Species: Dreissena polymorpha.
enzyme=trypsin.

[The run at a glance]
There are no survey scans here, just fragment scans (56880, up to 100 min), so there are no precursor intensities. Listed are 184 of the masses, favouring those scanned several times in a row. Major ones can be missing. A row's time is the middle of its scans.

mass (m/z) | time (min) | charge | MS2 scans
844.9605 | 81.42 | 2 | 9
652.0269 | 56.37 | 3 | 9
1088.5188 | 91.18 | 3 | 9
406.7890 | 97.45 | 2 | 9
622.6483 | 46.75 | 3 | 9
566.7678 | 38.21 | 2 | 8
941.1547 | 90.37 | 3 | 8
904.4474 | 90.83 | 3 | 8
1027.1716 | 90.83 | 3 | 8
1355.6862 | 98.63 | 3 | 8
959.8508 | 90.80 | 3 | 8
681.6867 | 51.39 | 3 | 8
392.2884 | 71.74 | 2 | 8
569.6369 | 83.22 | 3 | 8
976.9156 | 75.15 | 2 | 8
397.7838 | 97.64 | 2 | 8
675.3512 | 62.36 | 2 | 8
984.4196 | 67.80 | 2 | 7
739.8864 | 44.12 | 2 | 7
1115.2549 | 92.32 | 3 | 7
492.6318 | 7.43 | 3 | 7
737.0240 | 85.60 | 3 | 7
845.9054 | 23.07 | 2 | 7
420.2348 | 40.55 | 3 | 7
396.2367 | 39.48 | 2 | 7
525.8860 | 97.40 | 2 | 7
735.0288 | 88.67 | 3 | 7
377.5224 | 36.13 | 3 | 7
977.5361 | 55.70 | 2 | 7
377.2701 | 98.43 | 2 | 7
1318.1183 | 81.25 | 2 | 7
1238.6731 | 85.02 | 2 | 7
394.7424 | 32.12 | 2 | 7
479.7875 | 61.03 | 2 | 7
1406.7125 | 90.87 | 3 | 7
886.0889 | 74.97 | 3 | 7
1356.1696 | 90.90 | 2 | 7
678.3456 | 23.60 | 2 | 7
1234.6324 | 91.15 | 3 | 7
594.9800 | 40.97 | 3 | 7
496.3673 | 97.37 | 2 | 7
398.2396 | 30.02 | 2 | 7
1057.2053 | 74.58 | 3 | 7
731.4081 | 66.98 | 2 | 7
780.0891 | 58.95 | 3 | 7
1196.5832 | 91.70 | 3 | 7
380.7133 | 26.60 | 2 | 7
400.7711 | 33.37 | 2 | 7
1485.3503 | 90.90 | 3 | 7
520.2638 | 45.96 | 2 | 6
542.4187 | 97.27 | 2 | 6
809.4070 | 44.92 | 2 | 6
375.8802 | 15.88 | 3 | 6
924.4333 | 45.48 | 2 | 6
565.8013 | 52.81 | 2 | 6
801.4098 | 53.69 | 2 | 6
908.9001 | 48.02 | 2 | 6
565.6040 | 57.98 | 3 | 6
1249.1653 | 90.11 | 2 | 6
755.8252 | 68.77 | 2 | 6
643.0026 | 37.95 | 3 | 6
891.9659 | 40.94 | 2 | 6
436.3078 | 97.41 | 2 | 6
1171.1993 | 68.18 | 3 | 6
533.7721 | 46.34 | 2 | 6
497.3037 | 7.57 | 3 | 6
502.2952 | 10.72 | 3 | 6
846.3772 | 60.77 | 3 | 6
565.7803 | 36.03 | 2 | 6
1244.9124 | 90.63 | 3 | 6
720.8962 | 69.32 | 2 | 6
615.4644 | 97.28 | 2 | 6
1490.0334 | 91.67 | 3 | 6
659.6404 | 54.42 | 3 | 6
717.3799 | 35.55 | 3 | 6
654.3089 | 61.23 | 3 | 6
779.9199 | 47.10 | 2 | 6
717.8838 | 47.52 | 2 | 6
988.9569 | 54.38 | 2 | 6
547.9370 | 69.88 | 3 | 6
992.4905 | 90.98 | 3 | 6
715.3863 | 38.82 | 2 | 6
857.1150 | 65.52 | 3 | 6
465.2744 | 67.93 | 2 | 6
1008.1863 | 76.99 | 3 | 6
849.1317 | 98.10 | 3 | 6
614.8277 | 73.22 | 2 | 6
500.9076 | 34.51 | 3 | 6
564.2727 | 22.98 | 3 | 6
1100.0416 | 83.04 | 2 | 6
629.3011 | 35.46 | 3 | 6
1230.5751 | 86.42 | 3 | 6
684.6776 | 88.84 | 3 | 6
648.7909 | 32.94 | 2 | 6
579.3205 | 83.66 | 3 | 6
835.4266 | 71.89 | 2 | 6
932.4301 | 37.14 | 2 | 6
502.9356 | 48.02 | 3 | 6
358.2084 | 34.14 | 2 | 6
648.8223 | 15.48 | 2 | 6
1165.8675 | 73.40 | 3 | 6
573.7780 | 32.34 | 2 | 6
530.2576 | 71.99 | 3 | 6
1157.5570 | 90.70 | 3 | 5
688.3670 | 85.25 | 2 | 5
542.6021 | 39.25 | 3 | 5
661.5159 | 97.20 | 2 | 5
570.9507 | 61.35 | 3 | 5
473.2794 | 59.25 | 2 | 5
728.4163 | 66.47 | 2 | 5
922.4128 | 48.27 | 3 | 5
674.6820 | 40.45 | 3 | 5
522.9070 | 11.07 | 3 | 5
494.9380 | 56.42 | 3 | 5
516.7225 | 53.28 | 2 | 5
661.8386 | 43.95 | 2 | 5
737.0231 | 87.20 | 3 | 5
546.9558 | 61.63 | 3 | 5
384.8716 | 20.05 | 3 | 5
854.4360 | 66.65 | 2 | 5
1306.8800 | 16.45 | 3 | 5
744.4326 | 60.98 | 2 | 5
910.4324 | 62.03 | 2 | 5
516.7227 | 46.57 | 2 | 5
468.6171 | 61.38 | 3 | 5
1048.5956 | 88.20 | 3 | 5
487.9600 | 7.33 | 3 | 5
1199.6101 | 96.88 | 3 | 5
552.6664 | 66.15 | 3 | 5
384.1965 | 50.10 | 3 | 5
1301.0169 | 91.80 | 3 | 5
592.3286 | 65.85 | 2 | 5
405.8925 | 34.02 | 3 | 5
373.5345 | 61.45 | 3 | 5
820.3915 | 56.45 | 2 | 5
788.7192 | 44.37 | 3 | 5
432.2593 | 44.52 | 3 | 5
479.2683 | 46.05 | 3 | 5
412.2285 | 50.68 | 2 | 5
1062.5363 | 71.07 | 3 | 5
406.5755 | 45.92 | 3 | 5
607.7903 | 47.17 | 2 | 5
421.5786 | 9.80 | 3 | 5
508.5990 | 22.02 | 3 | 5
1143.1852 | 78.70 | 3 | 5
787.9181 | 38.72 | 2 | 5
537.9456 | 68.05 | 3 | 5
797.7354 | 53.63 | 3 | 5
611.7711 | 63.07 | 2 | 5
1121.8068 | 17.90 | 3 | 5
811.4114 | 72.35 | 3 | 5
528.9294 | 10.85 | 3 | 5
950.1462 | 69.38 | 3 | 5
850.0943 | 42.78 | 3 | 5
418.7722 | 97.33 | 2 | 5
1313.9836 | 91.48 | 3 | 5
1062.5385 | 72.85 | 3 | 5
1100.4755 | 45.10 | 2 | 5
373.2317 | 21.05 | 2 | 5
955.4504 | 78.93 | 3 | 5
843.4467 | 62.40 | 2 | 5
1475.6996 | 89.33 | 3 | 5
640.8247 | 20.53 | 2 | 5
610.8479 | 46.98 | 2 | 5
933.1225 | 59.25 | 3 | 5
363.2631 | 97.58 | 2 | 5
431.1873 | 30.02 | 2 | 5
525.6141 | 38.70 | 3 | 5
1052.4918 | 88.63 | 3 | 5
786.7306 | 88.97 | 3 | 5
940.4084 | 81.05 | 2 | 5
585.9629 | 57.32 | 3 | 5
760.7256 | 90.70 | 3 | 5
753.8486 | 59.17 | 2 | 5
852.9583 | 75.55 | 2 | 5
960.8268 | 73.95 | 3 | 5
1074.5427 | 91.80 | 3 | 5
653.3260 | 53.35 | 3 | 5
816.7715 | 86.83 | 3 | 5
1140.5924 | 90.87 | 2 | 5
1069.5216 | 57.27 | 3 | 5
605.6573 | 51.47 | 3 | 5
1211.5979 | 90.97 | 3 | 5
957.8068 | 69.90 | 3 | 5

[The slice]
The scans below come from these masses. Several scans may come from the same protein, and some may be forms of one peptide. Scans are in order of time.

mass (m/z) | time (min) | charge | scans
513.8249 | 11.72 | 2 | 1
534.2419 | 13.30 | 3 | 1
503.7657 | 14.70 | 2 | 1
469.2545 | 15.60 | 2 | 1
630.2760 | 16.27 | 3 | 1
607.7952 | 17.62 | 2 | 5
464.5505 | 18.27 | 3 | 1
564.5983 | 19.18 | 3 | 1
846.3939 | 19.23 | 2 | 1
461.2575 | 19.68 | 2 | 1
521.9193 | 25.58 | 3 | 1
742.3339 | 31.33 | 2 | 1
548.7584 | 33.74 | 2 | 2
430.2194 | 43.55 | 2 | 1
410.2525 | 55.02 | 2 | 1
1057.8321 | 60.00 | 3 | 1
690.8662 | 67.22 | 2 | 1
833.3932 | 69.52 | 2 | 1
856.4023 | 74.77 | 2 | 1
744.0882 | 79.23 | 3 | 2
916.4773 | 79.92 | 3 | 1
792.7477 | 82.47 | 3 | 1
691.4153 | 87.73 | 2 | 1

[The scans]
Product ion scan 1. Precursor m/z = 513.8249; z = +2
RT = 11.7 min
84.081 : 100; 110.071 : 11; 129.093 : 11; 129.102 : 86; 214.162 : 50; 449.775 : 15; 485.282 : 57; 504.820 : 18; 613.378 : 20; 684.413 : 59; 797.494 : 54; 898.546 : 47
Call: KTLAKPNVR
Chance of being right: 99%
Next best: nothing close
From: Trifunctional enzyme subunit beta, mitochondrial (DPMN_081058, A0A9D3Y8A4)
Labelled peaks: 84.081 -> immonium K-NH3, 449.775 -> y8^2, 485.282 -> y4, 504.820 -> precursor-H2O^2, 613.378 -> y5, 684.413 -> y6, 797.494 -> y7, 898.546 -> y8

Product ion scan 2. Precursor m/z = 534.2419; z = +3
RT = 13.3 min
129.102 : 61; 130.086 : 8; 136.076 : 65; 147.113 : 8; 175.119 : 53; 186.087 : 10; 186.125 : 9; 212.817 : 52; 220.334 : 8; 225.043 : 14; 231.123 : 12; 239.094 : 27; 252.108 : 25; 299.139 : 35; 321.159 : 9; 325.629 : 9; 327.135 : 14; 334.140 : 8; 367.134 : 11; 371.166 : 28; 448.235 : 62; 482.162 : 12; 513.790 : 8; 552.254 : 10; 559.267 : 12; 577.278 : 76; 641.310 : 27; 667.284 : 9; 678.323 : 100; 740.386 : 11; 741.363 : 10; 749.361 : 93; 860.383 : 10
Call: GKHNDDGQATEC[+57.0215]LR
Chance of being right: 99%
Next best: nothing close
From: Golgi apparatus protein 1 (DPMN_176565, A0A9D4E750)
Labelled peaks: 175.119 -> y1, 186.087 -> int. GQ, 186.125 -> b2, 252.108 -> int. HN, 325.629 -> b6-NH3^2, 334.140 -> b6^2, 367.134 -> int. HND, 448.235 -> y3, 482.162 -> int. HNDD, 552.254 -> b5, 559.267 -> y4-H2O, 577.278 -> y4, 667.284 -> b6, 678.323 -> y5, 749.361 -> y6, 860.383 -> y7-NH3

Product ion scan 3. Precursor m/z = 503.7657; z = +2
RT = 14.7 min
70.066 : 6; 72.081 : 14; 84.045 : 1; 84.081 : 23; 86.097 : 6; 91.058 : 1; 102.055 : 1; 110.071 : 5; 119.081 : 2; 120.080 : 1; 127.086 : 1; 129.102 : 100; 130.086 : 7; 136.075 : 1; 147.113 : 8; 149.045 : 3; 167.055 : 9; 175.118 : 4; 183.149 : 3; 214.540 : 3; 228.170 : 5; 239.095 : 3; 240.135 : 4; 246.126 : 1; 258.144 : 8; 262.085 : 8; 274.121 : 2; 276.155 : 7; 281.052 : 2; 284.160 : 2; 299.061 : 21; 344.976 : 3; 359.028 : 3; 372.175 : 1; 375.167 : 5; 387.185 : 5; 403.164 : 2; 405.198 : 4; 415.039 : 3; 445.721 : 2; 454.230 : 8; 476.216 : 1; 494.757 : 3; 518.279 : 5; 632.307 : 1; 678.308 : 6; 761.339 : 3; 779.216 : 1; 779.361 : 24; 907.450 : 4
Call: VKTC[+57.0215]LEEK
Chance of being right: 99%
Next best: nothing close
From: Golgi apparatus protein 1 (DPMN_176565, A0A9D4E750)
Labelled peaks: 72.081 -> immonium V, 84.045 -> immonium E-H2O, 84.081 -> immonium K-NH3, 86.097 -> immonium L/I, 102.055 -> immonium E, 129.102 -> y1-H2O, 130.086 -> y1-NH3, 147.113 -> y1, 228.170 -> b2, 258.144 -> y2-H2O, 276.155 -> y2, 372.175 -> int. LEE, 375.167 -> int. TC[+57.0215]L, 387.185 -> y3-H2O, 403.164 -> int. C[+57.0215]LE, 405.198 -> y3, 445.721 -> y7-NH3^2, 454.230 -> y7^2, 494.757 -> precursor-H2O^2, 518.279 -> y4, 678.308 -> y5, 761.339 -> y6-H2O, 779.361 -> y6, 907.450 -> y7

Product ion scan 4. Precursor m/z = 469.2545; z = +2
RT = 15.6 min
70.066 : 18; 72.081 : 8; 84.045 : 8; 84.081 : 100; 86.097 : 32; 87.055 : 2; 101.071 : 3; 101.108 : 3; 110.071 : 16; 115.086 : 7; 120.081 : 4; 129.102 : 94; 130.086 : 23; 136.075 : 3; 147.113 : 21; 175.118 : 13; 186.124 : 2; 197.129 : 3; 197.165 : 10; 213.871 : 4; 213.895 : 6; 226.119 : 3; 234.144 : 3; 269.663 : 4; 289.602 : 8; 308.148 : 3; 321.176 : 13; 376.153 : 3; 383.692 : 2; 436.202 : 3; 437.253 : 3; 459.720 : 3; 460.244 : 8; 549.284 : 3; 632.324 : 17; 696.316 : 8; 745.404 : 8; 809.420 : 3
Call: KIM[+15.9949]LDSSK
Chance of being right: 99%
Next best: nothing close
From: Trifunctional enzyme subunit beta, mitochondrial (DPMN_081058, A0A9D3Y8A4)
Labelled peaks: 84.081 -> immonium K-NH3, 86.097 -> immonium L/I, 101.108 -> a1, 129.102 -> y1-H2O, 130.086 -> y1-NH3, 147.113 -> y1, 234.144 -> y2, 321.176 -> y3, 376.153 -> int. M[+15.9949]LD, 436.202 -> y4, 437.253 -> precursor-CH4SO^2, 460.244 -> precursor-H2O^2, 549.284 -> y5, 632.324 -> y6-CH4SO, 696.316 -> y6, 745.404 -> y7-CH4SO

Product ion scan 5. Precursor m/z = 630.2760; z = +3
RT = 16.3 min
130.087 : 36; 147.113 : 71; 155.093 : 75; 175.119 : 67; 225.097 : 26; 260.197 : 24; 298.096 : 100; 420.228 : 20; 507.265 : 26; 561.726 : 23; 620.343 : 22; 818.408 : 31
Call: HC[+57.0215]SHKDNQDM[+15.9949]LSC[+57.0215]LK
Chance of being right: 99%
Next best: nothing close
From: Golgi apparatus protein 1 (DPMN_176565, A0A9D4E750)
Labelled peaks: 130.087 -> y1-NH3, 147.113 -> y1, 225.097 -> int. SH, 260.197 -> y2, 298.096 -> b2, 420.228 -> y3, 507.265 -> y4, 561.726 -> b9^2, 620.343 -> y5, 818.408 -> y7-CH4SO

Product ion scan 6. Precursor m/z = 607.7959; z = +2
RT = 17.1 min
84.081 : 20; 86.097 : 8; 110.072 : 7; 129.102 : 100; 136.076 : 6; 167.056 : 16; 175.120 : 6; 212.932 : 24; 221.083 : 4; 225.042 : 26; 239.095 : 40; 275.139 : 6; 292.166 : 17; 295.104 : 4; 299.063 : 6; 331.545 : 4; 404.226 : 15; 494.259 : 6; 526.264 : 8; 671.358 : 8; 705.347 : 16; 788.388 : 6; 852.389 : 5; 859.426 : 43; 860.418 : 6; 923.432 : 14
Call: YKAM[+15.9949]VSDATGR
Chance of being right: 98%
Next best: nothing close
From: Lysosome-associated membrane glycoprotein 5 (DPMN_133055, A0A9D4FZF3)
Labelled peaks: 84.081 -> immonium K-NH3, 136.076 -> immonium Y, 175.120 -> y1, 275.139 -> b2-NH3, 292.166 -> b2, 404.226 -> y4, 526.264 -> y10^2, 705.347 -> y7, 788.388 -> y8-CH4SO, 852.389 -> y8, 859.426 -> y9-CH4SO, 923.432 -> y9

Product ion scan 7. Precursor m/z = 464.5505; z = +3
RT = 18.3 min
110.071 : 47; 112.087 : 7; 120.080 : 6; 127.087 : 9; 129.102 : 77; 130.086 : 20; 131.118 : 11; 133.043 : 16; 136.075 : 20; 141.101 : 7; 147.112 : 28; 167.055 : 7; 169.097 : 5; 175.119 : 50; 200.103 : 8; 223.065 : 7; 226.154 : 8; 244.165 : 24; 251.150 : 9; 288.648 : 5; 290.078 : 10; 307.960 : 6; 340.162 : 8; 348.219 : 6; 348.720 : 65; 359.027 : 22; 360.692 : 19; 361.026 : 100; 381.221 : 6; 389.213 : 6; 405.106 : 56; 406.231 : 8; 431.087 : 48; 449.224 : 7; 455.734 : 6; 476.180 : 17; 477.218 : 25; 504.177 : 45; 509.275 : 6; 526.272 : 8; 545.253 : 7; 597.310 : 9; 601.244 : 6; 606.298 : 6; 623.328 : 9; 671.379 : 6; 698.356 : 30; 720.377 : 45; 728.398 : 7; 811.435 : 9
Call: C[+57.0215]EDVPAPNQHPK
Chance of being right: 99%
Next best: nothing close
From: Lysosome-associated membrane glycoprotein 5 (DPMN_133055, A0A9D4FZF3)
Labelled peaks: 110.071 -> immonium H, 129.102 -> y1-H2O, 130.086 -> y1-NH3, 133.043 -> a1, 147.112 -> y1, 226.154 -> y2-H2O, 244.165 -> y2, 290.078 -> b2, 340.162 -> int. PNQ, 360.692 -> y6^2, 381.221 -> y3, 405.106 -> b3, 476.180 -> a4, 477.218 -> int. PNQH, 504.177 -> b4, 509.275 -> y4, 606.298 -> y5-NH3, 623.328 -> y5, 720.377 -> y6

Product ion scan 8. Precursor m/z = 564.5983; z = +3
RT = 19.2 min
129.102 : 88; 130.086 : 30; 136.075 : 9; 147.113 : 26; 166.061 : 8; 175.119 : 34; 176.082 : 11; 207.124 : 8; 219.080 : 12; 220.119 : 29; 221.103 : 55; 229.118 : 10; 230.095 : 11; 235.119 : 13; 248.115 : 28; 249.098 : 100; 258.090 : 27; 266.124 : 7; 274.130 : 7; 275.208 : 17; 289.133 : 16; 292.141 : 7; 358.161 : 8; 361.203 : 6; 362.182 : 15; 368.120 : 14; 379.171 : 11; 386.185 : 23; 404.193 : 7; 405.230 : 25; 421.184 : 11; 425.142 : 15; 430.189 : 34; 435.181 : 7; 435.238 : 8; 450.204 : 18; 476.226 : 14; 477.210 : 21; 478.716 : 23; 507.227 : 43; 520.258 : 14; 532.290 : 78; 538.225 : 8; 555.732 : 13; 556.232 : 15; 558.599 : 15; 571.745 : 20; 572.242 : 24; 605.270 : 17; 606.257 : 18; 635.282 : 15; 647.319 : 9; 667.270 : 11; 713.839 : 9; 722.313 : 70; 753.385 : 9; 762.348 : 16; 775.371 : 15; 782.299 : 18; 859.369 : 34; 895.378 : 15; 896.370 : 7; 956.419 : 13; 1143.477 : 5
Call: QHLDELGHDDPC[+57.0215]KK
Chance of being right: 99%
Next best: nothing close
From: Golgi apparatus protein 1 (DPMN_176565, A0A9D4E750)
Labelled peaks: 129.102 -> y1-H2O, 130.086 -> y1-NH3, 147.113 -> y1, 229.118 -> int. LD, 230.095 -> int. PC[+57.0215]-CO, 248.115 -> b2-H2O, 249.098 -> b2-NH3, 258.090 -> int. PC[+57.0215], 266.124 -> b2, 275.208 -> y2, 289.133 -> int. C[+57.0215]K, 358.161 -> int. LDE, 361.203 -> b3-H2O, 362.182 -> b3-NH3, 368.120 -> int. HDD, 386.185 -> int. PC[+57.0215]K, 425.142 -> int. GHDD, 435.238 -> y3, 450.204 -> y7^2, 476.226 -> b4-H2O, 477.210 -> b4-NH3, 478.716 -> y8^2, 532.290 -> y4, 558.599 -> precursor-H2O^3, 571.745 -> b10-H2O^2, 572.242 -> b10-NH3^2, 605.270 -> b5-H2O, 606.257 -> b5-NH3, 647.319 -> y5, 713.839 -> y12^2, 762.348 -> y6, 775.371 -> b7-H2O, 956.419 -> y8, 1143.477 -> b10-NH3

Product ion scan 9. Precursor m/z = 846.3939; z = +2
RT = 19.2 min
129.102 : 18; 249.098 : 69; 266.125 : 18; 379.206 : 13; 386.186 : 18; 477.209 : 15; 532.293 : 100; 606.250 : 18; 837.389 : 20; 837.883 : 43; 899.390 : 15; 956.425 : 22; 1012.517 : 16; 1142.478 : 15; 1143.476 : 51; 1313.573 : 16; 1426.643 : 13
Same neutral mass as scan 8, in a different charge state and at about the same time. The peaks in common include that scan's b2, y4 and y8.
Call: QHLDELGHDDPC[+57.0215]KK
Chance of being right: 90%
Next best: nothing close
From: Golgi apparatus protein 1 (DPMN_176565, A0A9D4E750)
Labelled peaks: 129.102 -> y1-H2O, 249.098 -> b2-NH3, 266.125 -> b2, 379.206 -> b3, 386.186 -> int. PC[+57.0215]K, 477.209 -> b4-NH3, 532.293 -> y4, 606.250 -> b5-NH3, 837.389 -> precursor-H2O^2, 837.883 -> precursor-NH3^2, 899.390 -> y7, 956.425 -> y8, 1142.478 -> b10-H2O, 1143.476 -> b10-NH3, 1313.573 -> y11, 1426.643 -> y12

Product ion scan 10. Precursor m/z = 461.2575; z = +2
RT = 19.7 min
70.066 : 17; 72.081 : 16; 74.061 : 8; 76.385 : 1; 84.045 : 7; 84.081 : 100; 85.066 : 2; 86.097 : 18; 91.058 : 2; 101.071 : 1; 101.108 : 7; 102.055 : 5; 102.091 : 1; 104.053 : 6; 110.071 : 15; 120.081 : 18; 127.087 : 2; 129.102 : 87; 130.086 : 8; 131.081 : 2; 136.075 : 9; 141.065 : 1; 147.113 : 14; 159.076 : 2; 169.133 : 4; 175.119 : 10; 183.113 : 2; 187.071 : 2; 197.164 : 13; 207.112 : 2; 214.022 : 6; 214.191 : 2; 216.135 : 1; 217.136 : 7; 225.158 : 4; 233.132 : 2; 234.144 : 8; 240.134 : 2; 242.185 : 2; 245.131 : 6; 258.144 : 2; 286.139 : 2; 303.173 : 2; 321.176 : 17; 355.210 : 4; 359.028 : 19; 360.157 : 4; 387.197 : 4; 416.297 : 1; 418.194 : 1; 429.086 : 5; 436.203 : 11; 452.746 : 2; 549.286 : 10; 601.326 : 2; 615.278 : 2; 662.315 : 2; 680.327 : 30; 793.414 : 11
Against scan 4, this peptide measures about 15.99 Da lighter. Shared peaks include that scan's y1, y2, y3, y4 and y5. Moved by the same mass: that scan's y6 to 680.327.
Call: KIMLDSSK
Chance of being right: 99%
Next best: nothing close
From: Trifunctional enzyme subunit beta, mitochondrial (DPMN_081058, A0A9D3Y8A4)
Labelled peaks: 84.081 -> immonium K-NH3, 86.097 -> immonium L/I, 101.108 -> a1, 104.053 -> immonium M, 129.102 -> y1-H2O, 130.086 -> y1-NH3, 147.113 -> y1, 214.191 -> a2, 216.135 -> y2-H2O, 225.158 -> b2-NH3, 234.144 -> y2, 242.185 -> b2, 321.176 -> y3, 360.157 -> int. MLD, 418.194 -> y4-H2O, 436.203 -> y4, 452.746 -> precursor-NH3^2, 549.286 -> y5, 662.315 -> y6-H2O, 680.327 -> y6, 793.414 -> y7

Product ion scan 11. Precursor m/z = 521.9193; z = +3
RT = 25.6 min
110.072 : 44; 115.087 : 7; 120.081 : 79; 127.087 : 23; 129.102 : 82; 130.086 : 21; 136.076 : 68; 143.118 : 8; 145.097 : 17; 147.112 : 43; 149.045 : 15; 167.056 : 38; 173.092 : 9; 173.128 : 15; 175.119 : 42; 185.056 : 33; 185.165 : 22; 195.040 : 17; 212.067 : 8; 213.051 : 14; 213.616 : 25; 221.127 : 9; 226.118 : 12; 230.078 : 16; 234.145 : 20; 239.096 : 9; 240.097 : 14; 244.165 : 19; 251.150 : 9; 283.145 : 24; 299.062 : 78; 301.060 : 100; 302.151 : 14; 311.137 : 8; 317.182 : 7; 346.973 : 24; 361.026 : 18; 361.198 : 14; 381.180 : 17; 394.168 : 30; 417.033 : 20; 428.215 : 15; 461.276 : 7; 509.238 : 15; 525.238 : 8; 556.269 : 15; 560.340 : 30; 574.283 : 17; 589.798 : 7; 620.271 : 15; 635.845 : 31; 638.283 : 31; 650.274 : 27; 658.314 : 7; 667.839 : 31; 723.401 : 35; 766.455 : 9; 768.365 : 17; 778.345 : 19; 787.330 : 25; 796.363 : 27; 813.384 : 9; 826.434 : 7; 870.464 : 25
Call: DNGVRPSSLEQM[+15.9949]SK
Chance of being right: 99%
Next best: nothing close
From: Trifunctional enzyme subunit beta, mitochondrial (DPMN_081058, A0A9D3Y8A4)
Labelled peaks: 129.102 -> y1-H2O, 130.086 -> y1-NH3, 147.112 -> y1, 212.067 -> b2-H2O, 213.051 -> b2-NH3, 230.078 -> b2, 234.145 -> y2, 317.182 -> y3-CH4SO, 381.180 -> y3, 509.238 -> y4, 525.238 -> b5-NH3, 574.283 -> y5-CH4SO, 589.798 -> y10^2, 620.271 -> y5-H2O, 635.845 -> y12-CH4SO^2, 638.283 -> y5, 667.839 -> y12^2, 796.363 -> b8-NH3, 813.384 -> b8

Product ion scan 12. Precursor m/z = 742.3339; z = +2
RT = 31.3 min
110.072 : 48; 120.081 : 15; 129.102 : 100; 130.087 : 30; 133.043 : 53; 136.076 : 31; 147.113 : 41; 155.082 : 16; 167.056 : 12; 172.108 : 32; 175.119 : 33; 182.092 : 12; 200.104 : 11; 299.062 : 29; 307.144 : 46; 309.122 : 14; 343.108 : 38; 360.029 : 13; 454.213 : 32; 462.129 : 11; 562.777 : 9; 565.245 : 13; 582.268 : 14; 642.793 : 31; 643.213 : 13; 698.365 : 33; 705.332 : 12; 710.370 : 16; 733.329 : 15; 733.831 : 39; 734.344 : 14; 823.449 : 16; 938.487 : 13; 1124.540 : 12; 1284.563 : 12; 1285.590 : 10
Call: QAC[+57.0215]GEDLKQFC[+57.0215]K
Chance of being right: 99%
Next best: nothing close
From: Golgi apparatus protein 1 (DPMN_176565, A0A9D4E750)
Labelled peaks: 120.081 -> immonium F, 129.102 -> y1-H2O, 130.087 -> y1-NH3, 133.043 -> immonium C(cam), 147.113 -> y1, 172.108 -> a2, 182.092 -> b2-H2O, 200.104 -> b2, 307.144 -> y2, 343.108 -> b3-NH3, 454.213 -> y3, 462.129 -> int. C[+57.0215]GED, 562.777 -> y9^2, 565.245 -> y4-NH3, 582.268 -> y4, 642.793 -> y10^2, 643.213 -> b6-H2O, 710.370 -> y5, 733.329 -> precursor-H2O^2, 733.831 -> precursor-NH3^2, 823.449 -> y6, 938.487 -> y7, 1124.540 -> y9, 1284.563 -> y10

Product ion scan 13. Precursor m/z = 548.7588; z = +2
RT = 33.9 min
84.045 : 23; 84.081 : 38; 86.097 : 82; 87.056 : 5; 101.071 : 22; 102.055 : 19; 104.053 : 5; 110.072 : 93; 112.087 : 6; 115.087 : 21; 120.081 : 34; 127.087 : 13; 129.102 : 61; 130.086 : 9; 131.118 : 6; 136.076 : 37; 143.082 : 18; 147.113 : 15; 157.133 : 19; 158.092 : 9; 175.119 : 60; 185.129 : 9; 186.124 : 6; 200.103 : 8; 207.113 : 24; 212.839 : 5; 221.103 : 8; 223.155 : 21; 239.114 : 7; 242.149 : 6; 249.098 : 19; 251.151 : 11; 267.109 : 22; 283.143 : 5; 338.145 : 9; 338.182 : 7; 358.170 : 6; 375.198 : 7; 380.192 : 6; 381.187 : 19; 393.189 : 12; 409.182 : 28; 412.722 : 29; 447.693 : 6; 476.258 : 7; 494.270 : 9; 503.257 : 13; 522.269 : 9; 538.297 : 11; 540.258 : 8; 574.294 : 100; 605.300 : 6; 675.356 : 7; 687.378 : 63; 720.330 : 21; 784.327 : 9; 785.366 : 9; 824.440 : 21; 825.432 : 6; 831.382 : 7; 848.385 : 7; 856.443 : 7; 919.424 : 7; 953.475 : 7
Call: LAQDEFAM[+15.9949]R
Chance of being right: 99%
Next best: nothing close
From: Trifunctional enzyme subunit beta, mitochondrial (DPMN_081058, A0A9D3Y8A4)
Labelled peaks: 84.045 -> immonium E-H2O, 86.097 -> immonium L/I, 101.071 -> immonium Q, 102.055 -> immonium E, 104.053 -> immonium M, 112.087 -> immonium R-NH3, 120.081 -> immonium F, 157.133 -> a2, 158.092 -> y1-NH3, 175.119 -> y1, 185.129 -> b2, 393.189 -> y3, 447.693 -> y7-H2O^2, 476.258 -> y4-CH4SO, 540.258 -> y4, 605.300 -> y5-CH4SO, 720.330 -> y6-CH4SO, 784.327 -> y6, 848.385 -> y7-CH4SO, 919.424 -> y8-CH4SO

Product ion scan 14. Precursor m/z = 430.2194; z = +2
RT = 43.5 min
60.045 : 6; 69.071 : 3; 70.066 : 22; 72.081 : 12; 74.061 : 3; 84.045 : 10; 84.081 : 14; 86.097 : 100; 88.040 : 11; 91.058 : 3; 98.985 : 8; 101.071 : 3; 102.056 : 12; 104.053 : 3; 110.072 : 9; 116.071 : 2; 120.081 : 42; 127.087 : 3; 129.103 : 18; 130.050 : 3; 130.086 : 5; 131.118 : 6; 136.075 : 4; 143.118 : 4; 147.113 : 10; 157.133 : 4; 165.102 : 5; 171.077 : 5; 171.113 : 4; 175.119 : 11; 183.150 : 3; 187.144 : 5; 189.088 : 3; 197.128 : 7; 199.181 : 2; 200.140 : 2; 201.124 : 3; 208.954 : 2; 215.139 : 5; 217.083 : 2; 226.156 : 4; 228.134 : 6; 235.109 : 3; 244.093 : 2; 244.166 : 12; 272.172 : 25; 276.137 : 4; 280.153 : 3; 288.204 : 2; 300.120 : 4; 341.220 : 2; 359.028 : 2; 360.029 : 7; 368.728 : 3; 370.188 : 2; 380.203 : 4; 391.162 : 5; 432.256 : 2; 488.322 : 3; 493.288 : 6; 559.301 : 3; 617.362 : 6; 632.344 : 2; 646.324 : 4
Call: NEFQPPK
Chance of being right: 30%
Next best: nothing close
From: Uncharacterized protein (DPMN_021397, A0A9D4S9X6), if the peptide is right
Labelled peaks: 70.066 -> immonium P, 84.045 -> immonium E-H2O, 84.081 -> immonium K-NH3, 101.071 -> immonium Q, 102.056 -> immonium E, 120.081 -> immonium F, 129.103 -> y1-H2O, 130.086 -> y1-NH3, 147.113 -> y1, 226.156 -> y2-H2O, 244.093 -> b2, 244.166 -> y2, 341.220 -> y3, 391.162 -> b3

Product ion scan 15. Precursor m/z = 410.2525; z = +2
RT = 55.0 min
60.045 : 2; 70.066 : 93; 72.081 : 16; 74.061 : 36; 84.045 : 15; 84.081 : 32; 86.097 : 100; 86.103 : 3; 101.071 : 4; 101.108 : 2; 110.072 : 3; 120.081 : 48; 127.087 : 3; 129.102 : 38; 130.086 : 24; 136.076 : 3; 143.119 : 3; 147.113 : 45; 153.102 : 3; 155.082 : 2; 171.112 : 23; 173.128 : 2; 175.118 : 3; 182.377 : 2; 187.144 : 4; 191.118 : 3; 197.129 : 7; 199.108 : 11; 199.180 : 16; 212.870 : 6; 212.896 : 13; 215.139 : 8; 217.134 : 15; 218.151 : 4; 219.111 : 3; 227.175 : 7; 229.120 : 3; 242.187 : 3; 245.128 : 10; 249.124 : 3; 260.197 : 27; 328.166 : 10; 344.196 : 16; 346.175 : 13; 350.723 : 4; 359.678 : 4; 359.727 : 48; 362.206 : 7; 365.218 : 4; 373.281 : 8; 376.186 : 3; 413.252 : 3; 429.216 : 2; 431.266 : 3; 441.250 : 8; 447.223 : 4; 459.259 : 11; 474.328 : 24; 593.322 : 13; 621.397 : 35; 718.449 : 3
Call: TPFTILK
Chance of being right: 99%
Next best: nothing close
From: VWFD domain-containing protein (DPMN_085264, A0A9D3YFR2)
Labelled peaks: 70.066 -> immonium P, 74.061 -> a1, 84.081 -> immonium K-NH3, 86.097 -> immonium L/I, 101.108 -> immonium K, 120.081 -> immonium F, 129.102 -> y1-H2O, 130.086 -> y1-NH3, 147.113 -> y1, 171.112 -> a2, 187.144 -> int. TI-CO, 197.129 -> int. TI-H2O, 199.108 -> b2, 199.180 -> int. IL-CO, 215.139 -> int. TI, 217.134 -> int. PF-CO, 227.175 -> int. IL, 242.187 -> y2-H2O, 245.128 -> int. PF, 249.124 -> int. FT, 260.197 -> y2, 328.166 -> b3-H2O, 344.196 -> int. FTI-H2O, 346.175 -> b3, 350.723 -> y6-H2O^2, 359.727 -> y6^2, 362.206 -> int. FTI, 373.281 -> y3, 429.216 -> b4-H2O, 447.223 -> b4, 459.259 -> int. PFTI, 474.328 -> y4, 621.397 -> y5, 718.449 -> y6

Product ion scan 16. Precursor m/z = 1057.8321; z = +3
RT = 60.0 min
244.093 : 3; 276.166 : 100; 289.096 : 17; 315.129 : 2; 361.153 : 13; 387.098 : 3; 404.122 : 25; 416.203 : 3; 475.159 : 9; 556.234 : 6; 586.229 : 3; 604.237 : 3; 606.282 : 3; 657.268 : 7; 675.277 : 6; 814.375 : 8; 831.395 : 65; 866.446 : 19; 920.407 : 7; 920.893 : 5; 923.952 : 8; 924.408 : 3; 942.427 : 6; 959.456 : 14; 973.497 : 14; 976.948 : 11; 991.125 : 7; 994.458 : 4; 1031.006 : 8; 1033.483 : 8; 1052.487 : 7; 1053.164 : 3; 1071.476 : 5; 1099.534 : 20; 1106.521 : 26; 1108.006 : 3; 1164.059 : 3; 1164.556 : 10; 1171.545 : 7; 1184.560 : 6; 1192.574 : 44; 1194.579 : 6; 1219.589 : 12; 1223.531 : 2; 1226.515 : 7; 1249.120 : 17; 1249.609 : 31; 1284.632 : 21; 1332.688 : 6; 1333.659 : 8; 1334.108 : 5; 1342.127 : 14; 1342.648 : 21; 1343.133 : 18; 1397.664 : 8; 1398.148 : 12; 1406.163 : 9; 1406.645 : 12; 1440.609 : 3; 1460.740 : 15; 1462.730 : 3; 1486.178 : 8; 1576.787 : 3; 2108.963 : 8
Call: SLC[+57.0215]QDALGEHDVDRDQLLFQPQNTDTR
Chance of being right: 99%
Next best: nothing close
From: Golgi apparatus protein 1 (DPMN_176565, A0A9D4E750)
Labelled peaks: 244.093 -> int. QD, 276.166 -> y2, 289.096 -> int. C[+57.0215]Q, 315.129 -> int. QDA, 361.153 -> b3, 404.122 -> int. C[+57.0215]QD, 416.203 -> y7^2, 475.159 -> int. C[+57.0215]QDA, 556.234 -> b10^2, 586.229 -> b5-H2O, 604.237 -> b5, 606.282 -> y5, 657.268 -> b6-H2O, 675.277 -> b6, 814.375 -> y7-NH3, 831.395 -> y7, 866.446 -> y14^2, 920.407 -> b16^2, 923.952 -> y15^2, 942.427 -> y8-NH3, 959.456 -> y8, 973.497 -> y16^2, 976.948 -> b17^2, 991.125 -> y25^3, 1031.006 -> y17^2, 1033.483 -> b18^2, 1099.534 -> y18^2, 1106.521 -> y9, 1164.059 -> y19^2, 1192.574 -> y20^2, 1219.589 -> y10, 1226.515 -> b11, 1249.120 -> y21^2, 1284.632 -> y22^2, 1332.688 -> y11, 1342.127 -> y23^2, 1397.664 -> y24-NH3^2, 1406.163 -> y24^2, 1440.609 -> b13, 1460.740 -> y12, 1486.178 -> y25^2

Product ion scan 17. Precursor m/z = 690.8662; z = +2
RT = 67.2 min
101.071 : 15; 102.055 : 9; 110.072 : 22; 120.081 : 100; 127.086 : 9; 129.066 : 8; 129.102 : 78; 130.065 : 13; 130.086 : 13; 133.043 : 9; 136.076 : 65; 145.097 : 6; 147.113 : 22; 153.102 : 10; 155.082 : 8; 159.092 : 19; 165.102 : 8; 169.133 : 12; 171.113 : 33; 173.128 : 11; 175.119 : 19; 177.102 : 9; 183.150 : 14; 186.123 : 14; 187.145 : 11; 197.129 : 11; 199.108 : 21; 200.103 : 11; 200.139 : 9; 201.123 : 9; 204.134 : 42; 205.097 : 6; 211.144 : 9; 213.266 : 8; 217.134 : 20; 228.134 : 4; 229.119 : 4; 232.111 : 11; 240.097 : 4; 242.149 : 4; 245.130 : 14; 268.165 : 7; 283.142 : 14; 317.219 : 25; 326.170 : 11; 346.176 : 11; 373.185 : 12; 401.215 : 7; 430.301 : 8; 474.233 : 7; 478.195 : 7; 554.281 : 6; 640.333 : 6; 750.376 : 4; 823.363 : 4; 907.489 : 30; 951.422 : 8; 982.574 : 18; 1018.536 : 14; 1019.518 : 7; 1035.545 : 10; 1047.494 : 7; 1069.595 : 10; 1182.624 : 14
Call: TPFQGYEQILGK
Chance of being right: 90%
Next best: nothing close
From: VWFD domain-containing protein (DPMN_085264, A0A9D3YFR2)
Labelled peaks: 101.071 -> immonium Q, 102.055 -> immonium E, 120.081 -> immonium F, 129.102 -> y1-H2O, 130.086 -> y1-NH3, 136.076 -> immonium Y, 147.113 -> y1, 171.113 -> a2, 186.123 -> y2-H2O, 199.108 -> b2, 204.134 -> y2, 217.134 -> int. PF-CO, 242.149 -> int. QI, 245.130 -> int. PF, 317.219 -> y3, 346.176 -> b3, 373.185 -> int. PFQ, 430.301 -> y4, 474.233 -> b4, 478.195 -> int. QGYE, 640.333 -> y11^2, 823.363 -> b7, 907.489 -> y8, 951.422 -> b8, 1035.545 -> y9, 1182.624 -> y10

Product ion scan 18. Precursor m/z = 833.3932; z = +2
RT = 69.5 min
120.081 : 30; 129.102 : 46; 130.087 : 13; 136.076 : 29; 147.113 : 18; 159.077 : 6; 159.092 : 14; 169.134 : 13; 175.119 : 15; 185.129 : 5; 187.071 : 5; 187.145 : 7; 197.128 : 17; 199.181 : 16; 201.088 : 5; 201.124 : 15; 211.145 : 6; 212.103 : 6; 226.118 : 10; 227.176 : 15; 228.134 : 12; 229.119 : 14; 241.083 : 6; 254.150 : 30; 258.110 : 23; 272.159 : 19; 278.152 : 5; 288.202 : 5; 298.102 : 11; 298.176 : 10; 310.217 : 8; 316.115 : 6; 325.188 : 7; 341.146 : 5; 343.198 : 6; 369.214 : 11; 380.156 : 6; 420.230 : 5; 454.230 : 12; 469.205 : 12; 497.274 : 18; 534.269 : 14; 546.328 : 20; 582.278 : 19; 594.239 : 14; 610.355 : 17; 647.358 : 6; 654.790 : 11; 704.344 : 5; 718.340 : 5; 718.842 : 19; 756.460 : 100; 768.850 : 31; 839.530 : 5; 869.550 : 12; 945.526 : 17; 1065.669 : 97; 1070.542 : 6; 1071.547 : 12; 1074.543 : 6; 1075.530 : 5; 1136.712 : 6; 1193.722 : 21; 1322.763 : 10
Call: EGEEFEGQIINC[+57.0215]LK
Chance of being right: 90%
Next best: nothing close
From: Golgi apparatus protein 1 (DPMN_176565, A0A9D4E750)
Labelled peaks: 120.081 -> immonium F, 129.102 -> y1-H2O, 130.087 -> y1-NH3, 147.113 -> y1, 159.077 -> a2, 187.071 -> b2, 298.102 -> b3-H2O, 316.115 -> b3, 420.230 -> y3, 534.269 -> y4, 647.358 -> y5, 945.526 -> y8, 1074.543 -> y9
Probable second peptide in the scan: GTIAEGAPVIPISAQLK (2+), giving 272.159 -> b3, 343.198 -> b4, 546.328 -> y5, 756.460 -> y7, 869.550 -> y8, 1065.669 -> y10, 1136.712 -> y11, 1193.722 -> y12, 1322.763 -> y13

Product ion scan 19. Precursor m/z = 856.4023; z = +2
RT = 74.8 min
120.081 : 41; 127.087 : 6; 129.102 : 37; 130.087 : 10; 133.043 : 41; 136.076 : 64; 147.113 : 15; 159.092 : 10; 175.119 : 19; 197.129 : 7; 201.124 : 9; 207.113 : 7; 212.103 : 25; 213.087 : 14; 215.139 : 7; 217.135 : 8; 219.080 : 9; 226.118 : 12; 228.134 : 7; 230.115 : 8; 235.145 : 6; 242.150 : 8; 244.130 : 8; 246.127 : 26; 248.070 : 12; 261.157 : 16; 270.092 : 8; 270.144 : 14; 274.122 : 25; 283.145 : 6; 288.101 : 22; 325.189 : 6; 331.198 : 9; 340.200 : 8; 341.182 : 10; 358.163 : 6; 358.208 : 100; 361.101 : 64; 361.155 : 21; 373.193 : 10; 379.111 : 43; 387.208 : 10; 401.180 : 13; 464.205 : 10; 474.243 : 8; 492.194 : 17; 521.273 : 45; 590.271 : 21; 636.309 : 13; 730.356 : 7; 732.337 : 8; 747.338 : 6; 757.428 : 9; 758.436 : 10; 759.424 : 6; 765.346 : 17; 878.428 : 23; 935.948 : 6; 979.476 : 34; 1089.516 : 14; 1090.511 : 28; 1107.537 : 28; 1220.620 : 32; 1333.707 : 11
Call: MSC[+57.0215]LLQTLEDYPNK
Chance of being right: 99%
Next best: nothing close
From: Golgi apparatus protein 1 (DPMN_176565, A0A9D4E750)
Labelled peaks: 129.102 -> y1-H2O, 130.087 -> y1-NH3, 133.043 -> immonium C(cam), 136.076 -> immonium Y, 147.113 -> y1, 197.129 -> int. TL-H2O, 212.103 -> int. PN, 215.139 -> int. TL, 219.080 -> b2, 230.115 -> int. QT, 242.150 -> int. LQ, 244.130 -> y2-NH3, 246.127 -> int. C[+57.0215]L-CO, 248.070 -> int. SC[+57.0215], 261.157 -> y2, 274.122 -> int. C[+57.0215]L, 340.200 -> y3-H2O, 341.182 -> y3-NH3, 358.163 -> int. LED, 358.208 -> y3, 361.101 -> b3-H2O, 361.155 -> int. SC[+57.0215]L, 379.111 -> b3, 387.208 -> int. C[+57.0215]LL, 474.243 -> int. SC[+57.0215]LL, 492.194 -> b4, 521.273 -> y4, 636.309 -> y5, 747.338 -> y6-H2O, 765.346 -> y6, 878.428 -> y7, 979.476 -> y8, 1089.516 -> y9-H2O, 1090.511 -> y9-NH3, 1107.537 -> y9, 1220.620 -> y10, 1333.707 -> y11

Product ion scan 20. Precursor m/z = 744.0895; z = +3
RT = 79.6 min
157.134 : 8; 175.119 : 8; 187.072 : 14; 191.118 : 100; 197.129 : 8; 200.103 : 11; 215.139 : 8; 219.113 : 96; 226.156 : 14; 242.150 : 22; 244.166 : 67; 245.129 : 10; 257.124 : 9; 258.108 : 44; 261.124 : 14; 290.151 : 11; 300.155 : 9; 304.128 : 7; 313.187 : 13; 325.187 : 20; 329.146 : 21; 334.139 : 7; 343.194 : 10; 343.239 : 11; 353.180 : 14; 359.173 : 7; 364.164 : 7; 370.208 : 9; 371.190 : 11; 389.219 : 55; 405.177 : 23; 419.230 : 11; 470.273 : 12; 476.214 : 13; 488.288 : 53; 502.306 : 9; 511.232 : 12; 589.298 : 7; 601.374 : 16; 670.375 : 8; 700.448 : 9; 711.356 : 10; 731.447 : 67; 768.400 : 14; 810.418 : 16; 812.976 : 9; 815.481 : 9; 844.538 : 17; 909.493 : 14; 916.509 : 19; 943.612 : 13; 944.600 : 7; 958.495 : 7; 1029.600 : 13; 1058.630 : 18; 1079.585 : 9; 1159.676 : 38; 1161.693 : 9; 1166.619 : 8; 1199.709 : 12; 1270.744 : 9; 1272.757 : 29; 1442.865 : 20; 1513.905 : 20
Call: FAADAIQAGLLTDVLPYKVPK
Chance of being right: 99%
Next best: nothing close
From: Trifunctional enzyme subunit beta, mitochondrial (DPMN_081058, A0A9D3Y8A4)
Labelled peaks: 187.072 -> int. AD, 191.118 -> a2, 197.129 -> int. VP, 200.103 -> int. QA, 215.139 -> int. LT, 219.113 -> b2, 226.156 -> y2-H2O, 242.150 -> int. IQ, 244.166 -> y2, 257.124 -> int. QAG, 258.108 -> int. AAD, 261.124 -> int. PY, 290.151 -> b3, 300.155 -> int. DAI, 313.187 -> int. AIQ, 329.146 -> int. AADA, 343.239 -> y3, 370.208 -> int. IQAG, 371.190 -> int. ADAI, 389.219 -> int. PYK, 405.177 -> b4, 476.214 -> b5, 488.288 -> int. PYKV, 502.306 -> int. LPYK, 589.298 -> b6, 731.447 -> y6, 812.976 -> y15-NH3^2, 844.538 -> y7, 943.612 -> y8, 958.495 -> b10, 1058.630 -> y9, 1159.676 -> y10, 1272.757 -> y11, 1442.865 -> y13, 1513.905 -> y14

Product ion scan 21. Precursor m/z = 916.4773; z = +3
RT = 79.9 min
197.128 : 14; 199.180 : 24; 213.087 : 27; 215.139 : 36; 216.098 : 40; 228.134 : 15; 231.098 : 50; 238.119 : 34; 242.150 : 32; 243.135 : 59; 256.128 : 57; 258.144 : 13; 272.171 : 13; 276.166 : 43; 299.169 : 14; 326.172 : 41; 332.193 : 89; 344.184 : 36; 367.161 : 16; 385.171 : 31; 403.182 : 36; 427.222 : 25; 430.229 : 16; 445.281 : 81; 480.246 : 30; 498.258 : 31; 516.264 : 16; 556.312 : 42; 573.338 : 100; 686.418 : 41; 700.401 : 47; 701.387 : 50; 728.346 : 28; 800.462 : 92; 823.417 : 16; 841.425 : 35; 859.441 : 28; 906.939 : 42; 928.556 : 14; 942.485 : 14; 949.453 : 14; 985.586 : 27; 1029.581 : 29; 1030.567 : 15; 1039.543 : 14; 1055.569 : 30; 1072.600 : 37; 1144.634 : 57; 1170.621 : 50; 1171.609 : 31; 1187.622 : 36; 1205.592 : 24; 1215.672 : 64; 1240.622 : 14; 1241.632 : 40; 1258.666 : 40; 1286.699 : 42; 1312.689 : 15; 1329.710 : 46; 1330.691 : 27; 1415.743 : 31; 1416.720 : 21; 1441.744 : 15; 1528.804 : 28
Call: unassigned

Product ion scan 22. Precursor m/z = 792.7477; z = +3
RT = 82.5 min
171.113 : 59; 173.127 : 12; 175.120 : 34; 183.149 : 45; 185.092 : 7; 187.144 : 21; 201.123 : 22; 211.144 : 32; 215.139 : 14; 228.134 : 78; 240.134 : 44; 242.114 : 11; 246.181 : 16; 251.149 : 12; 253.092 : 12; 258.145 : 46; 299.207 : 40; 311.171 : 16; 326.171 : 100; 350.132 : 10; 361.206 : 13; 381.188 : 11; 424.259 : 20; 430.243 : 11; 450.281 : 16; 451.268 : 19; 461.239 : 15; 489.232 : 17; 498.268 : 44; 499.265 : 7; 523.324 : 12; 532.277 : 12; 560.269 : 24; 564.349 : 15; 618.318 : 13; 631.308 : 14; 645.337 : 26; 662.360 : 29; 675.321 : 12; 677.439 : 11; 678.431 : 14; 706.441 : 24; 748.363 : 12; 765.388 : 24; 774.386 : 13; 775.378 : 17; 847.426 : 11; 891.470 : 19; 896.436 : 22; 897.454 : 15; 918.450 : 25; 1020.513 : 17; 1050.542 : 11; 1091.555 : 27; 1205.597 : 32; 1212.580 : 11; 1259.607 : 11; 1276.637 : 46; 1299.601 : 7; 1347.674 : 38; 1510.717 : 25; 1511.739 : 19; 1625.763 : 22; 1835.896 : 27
Call: AVGVTLPLDYAANAEVFFHDKV
Chance of being right: 99%
Next best: nothing close
From: N-acetyl-D-glucosamine kinase (DPMN_166850, A0A9D4F3B6)
Labelled peaks: 171.113 -> b2, 228.134 -> b3, 240.134 -> int. GVT-H2O, 246.181 -> y2, 258.145 -> int. GVT, 326.171 -> int. PLD, 350.132 -> int. DYA, 361.206 -> y3, 381.188 -> int. HDK, 489.232 -> int. PLDY, 498.268 -> y4, 523.324 -> b6-H2O, 560.269 -> int. PLDYA, 631.308 -> int. PLDYAA, 645.337 -> y5, 774.386 -> y6-H2O, 775.378 -> y6-NH3, 891.470 -> y7, 918.450 -> y16^2, 1020.513 -> y8, 1091.555 -> y9, 1205.597 -> y10, 1259.607 -> y11-NH3, 1276.637 -> y11, 1347.674 -> y12, 1510.717 -> y13, 1625.763 -> y14, 1835.896 -> y16

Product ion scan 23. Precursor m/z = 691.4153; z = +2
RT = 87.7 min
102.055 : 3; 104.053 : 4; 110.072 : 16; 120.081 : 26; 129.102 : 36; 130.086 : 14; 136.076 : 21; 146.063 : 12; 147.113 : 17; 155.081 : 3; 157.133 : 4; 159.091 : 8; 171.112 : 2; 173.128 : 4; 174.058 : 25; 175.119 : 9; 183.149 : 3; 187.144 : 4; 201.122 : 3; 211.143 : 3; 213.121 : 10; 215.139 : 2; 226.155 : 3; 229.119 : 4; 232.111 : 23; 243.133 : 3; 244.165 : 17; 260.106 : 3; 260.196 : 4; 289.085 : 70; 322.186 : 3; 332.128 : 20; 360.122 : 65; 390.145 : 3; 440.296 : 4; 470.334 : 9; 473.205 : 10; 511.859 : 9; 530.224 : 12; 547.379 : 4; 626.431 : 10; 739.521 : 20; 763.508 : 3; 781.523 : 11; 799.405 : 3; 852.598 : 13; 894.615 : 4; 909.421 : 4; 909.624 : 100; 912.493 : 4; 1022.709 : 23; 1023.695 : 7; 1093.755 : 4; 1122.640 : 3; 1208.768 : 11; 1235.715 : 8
Call: [+42.0106]-MDAIGLLRPLLK
Chance of being right: 99%
Next best: nothing close
From: Thioredoxin domain-containing protein (DPMN_033981, A0A9D4M9B7)
Labelled peaks: 104.053 -> immonium M, 129.102 -> y1-H2O, 130.086 -> y1-NH3, 146.063 -> a1, 147.113 -> y1, 171.112 -> int. IG, 174.058 -> b1, 183.149 -> int. PL-CO, 211.143 -> int. PL, 260.196 -> y2, 289.085 -> b2, 332.128 -> a3, 360.122 -> b3, 440.296 -> int. GLLR, 470.334 -> y4, 473.205 -> b4, 511.859 -> y9^2, 530.224 -> b5, 547.379 -> y10^2, 626.431 -> y5, 739.521 -> y6, 852.598 -> y7, 909.624 -> y8, 912.493 -> b8, 1022.709 -> y9, 1093.755 -> y10, 1122.640 -> b10, 1208.768 -> y11, 1235.715 -> b11

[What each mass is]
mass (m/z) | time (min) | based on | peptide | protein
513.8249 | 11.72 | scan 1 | KTLAKPNVR | Trifunctional enzyme subunit beta, mitochondrial (A0A9D3Y8A4)
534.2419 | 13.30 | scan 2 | GKHNDDGQATEC[+57.0215]LR | Golgi apparatus protein 1 (A0A9D4E750)
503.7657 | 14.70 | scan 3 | VKTC[+57.0215]LEEK | Golgi apparatus protein 1 (A0A9D4E750)
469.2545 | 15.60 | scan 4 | KIM[+15.9949]LDSSK | Trifunctional enzyme subunit beta, mitochondrial (A0A9D3Y8A4)
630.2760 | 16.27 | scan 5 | HC[+57.0215]SHKDNQDM[+15.9949]LSC[+57.0215]LK | Golgi apparatus protein 1 (A0A9D4E750)
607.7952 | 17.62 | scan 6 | YKAM[+15.9949]VSDATGR | Lysosome-associated membrane glycoprotein 5 (A0A9D4FZF3)
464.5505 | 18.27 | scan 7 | C[+57.0215]EDVPAPNQHPK | Lysosome-associated membrane glycoprotein 5 (A0A9D4FZF3)
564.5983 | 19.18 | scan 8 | QHLDELGHDDPC[+57.0215]KK | Golgi apparatus protein 1 (A0A9D4E750)
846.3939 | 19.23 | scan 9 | QHLDELGHDDPC[+57.0215]KK | Golgi apparatus protein 1 (A0A9D4E750)
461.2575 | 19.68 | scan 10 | KIMLDSSK | Trifunctional enzyme subunit beta, mitochondrial (A0A9D3Y8A4)
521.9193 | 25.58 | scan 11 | DNGVRPSSLEQM[+15.9949]SK | Trifunctional enzyme subunit beta, mitochondrial (A0A9D3Y8A4)
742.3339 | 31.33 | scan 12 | QAC[+57.0215]GEDLKQFC[+57.0215]K | Golgi apparatus protein 1 (A0A9D4E750)
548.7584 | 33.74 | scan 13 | LAQDEFAM[+15.9949]R | Trifunctional enzyme subunit beta, mitochondrial (A0A9D3Y8A4)
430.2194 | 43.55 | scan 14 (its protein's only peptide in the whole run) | NEFQPPK (only a guess) | Uncharacterized protein (A0A9D4S9X6), if the peptide is right (rests on one peptide)
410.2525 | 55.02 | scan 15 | TPFTILK | VWFD domain-containing protein (A0A9D3YFR2)
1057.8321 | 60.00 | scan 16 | SLC[+57.0215]QDALGEHDVDRDQLLFQPQNTDTR | Golgi apparatus protein 1 (A0A9D4E750)
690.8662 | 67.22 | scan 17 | TPFQGYEQILGK | VWFD domain-containing protein (A0A9D3YFR2)
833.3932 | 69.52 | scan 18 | EGEEFEGQIINC[+57.0215]LK | Golgi apparatus protein 1 (A0A9D4E750)
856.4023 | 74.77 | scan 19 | MSC[+57.0215]LLQTLEDYPNK | Golgi apparatus protein 1 (A0A9D4E750)
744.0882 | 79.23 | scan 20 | FAADAIQAGLLTDVLPYKVPK | Trifunctional enzyme subunit beta, mitochondrial (A0A9D3Y8A4)
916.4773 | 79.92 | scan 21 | unknown | -
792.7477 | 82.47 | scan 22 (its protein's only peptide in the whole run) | AVGVTLPLDYAANAEVFFHDKV | N-acetyl-D-glucosamine kinase (A0A9D4F3B6) (rests on one peptide)
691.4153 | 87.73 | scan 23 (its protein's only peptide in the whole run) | [+42.0106]-MDAIGLLRPLLK | Thioredoxin domain-containing protein (A0A9D4M9B7) (rests on one peptide)

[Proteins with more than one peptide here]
- Scans 1, 4, 10, 11, 13 and 20: 5 peptides of Trifunctional enzyme subunit beta, mitochondrial (DPMN_081058, A0A9D3Y8A4). These scans cover residues 37-45, 174-181, 233-241, 245-265 and 273-286 of its 403 residues.
- Scans 2, 3, 5, 8, 9, 12, 16, 18 and 19: 8 peptides of Golgi apparatus protein 1 (DPMN_176565, A0A9D4E750). These scans cover residues 714-739, 780-808, 848-861, 904-938 and 994-1007 of its 1083 residues.
- Scans 6 and 7: 2 peptides of Lysosome-associated membrane glycoprotein 5 (DPMN_133055, A0A9D4FZF3). These scans cover residues 143-153 and 182-193 of its 401 residues.
- Scans 15 and 17: 2 peptides of VWFD domain-containing protein (DPMN_085264, A0A9D3YFR2). These scans cover residues 1914-1925 and 2406-2412 of its 3303 residues.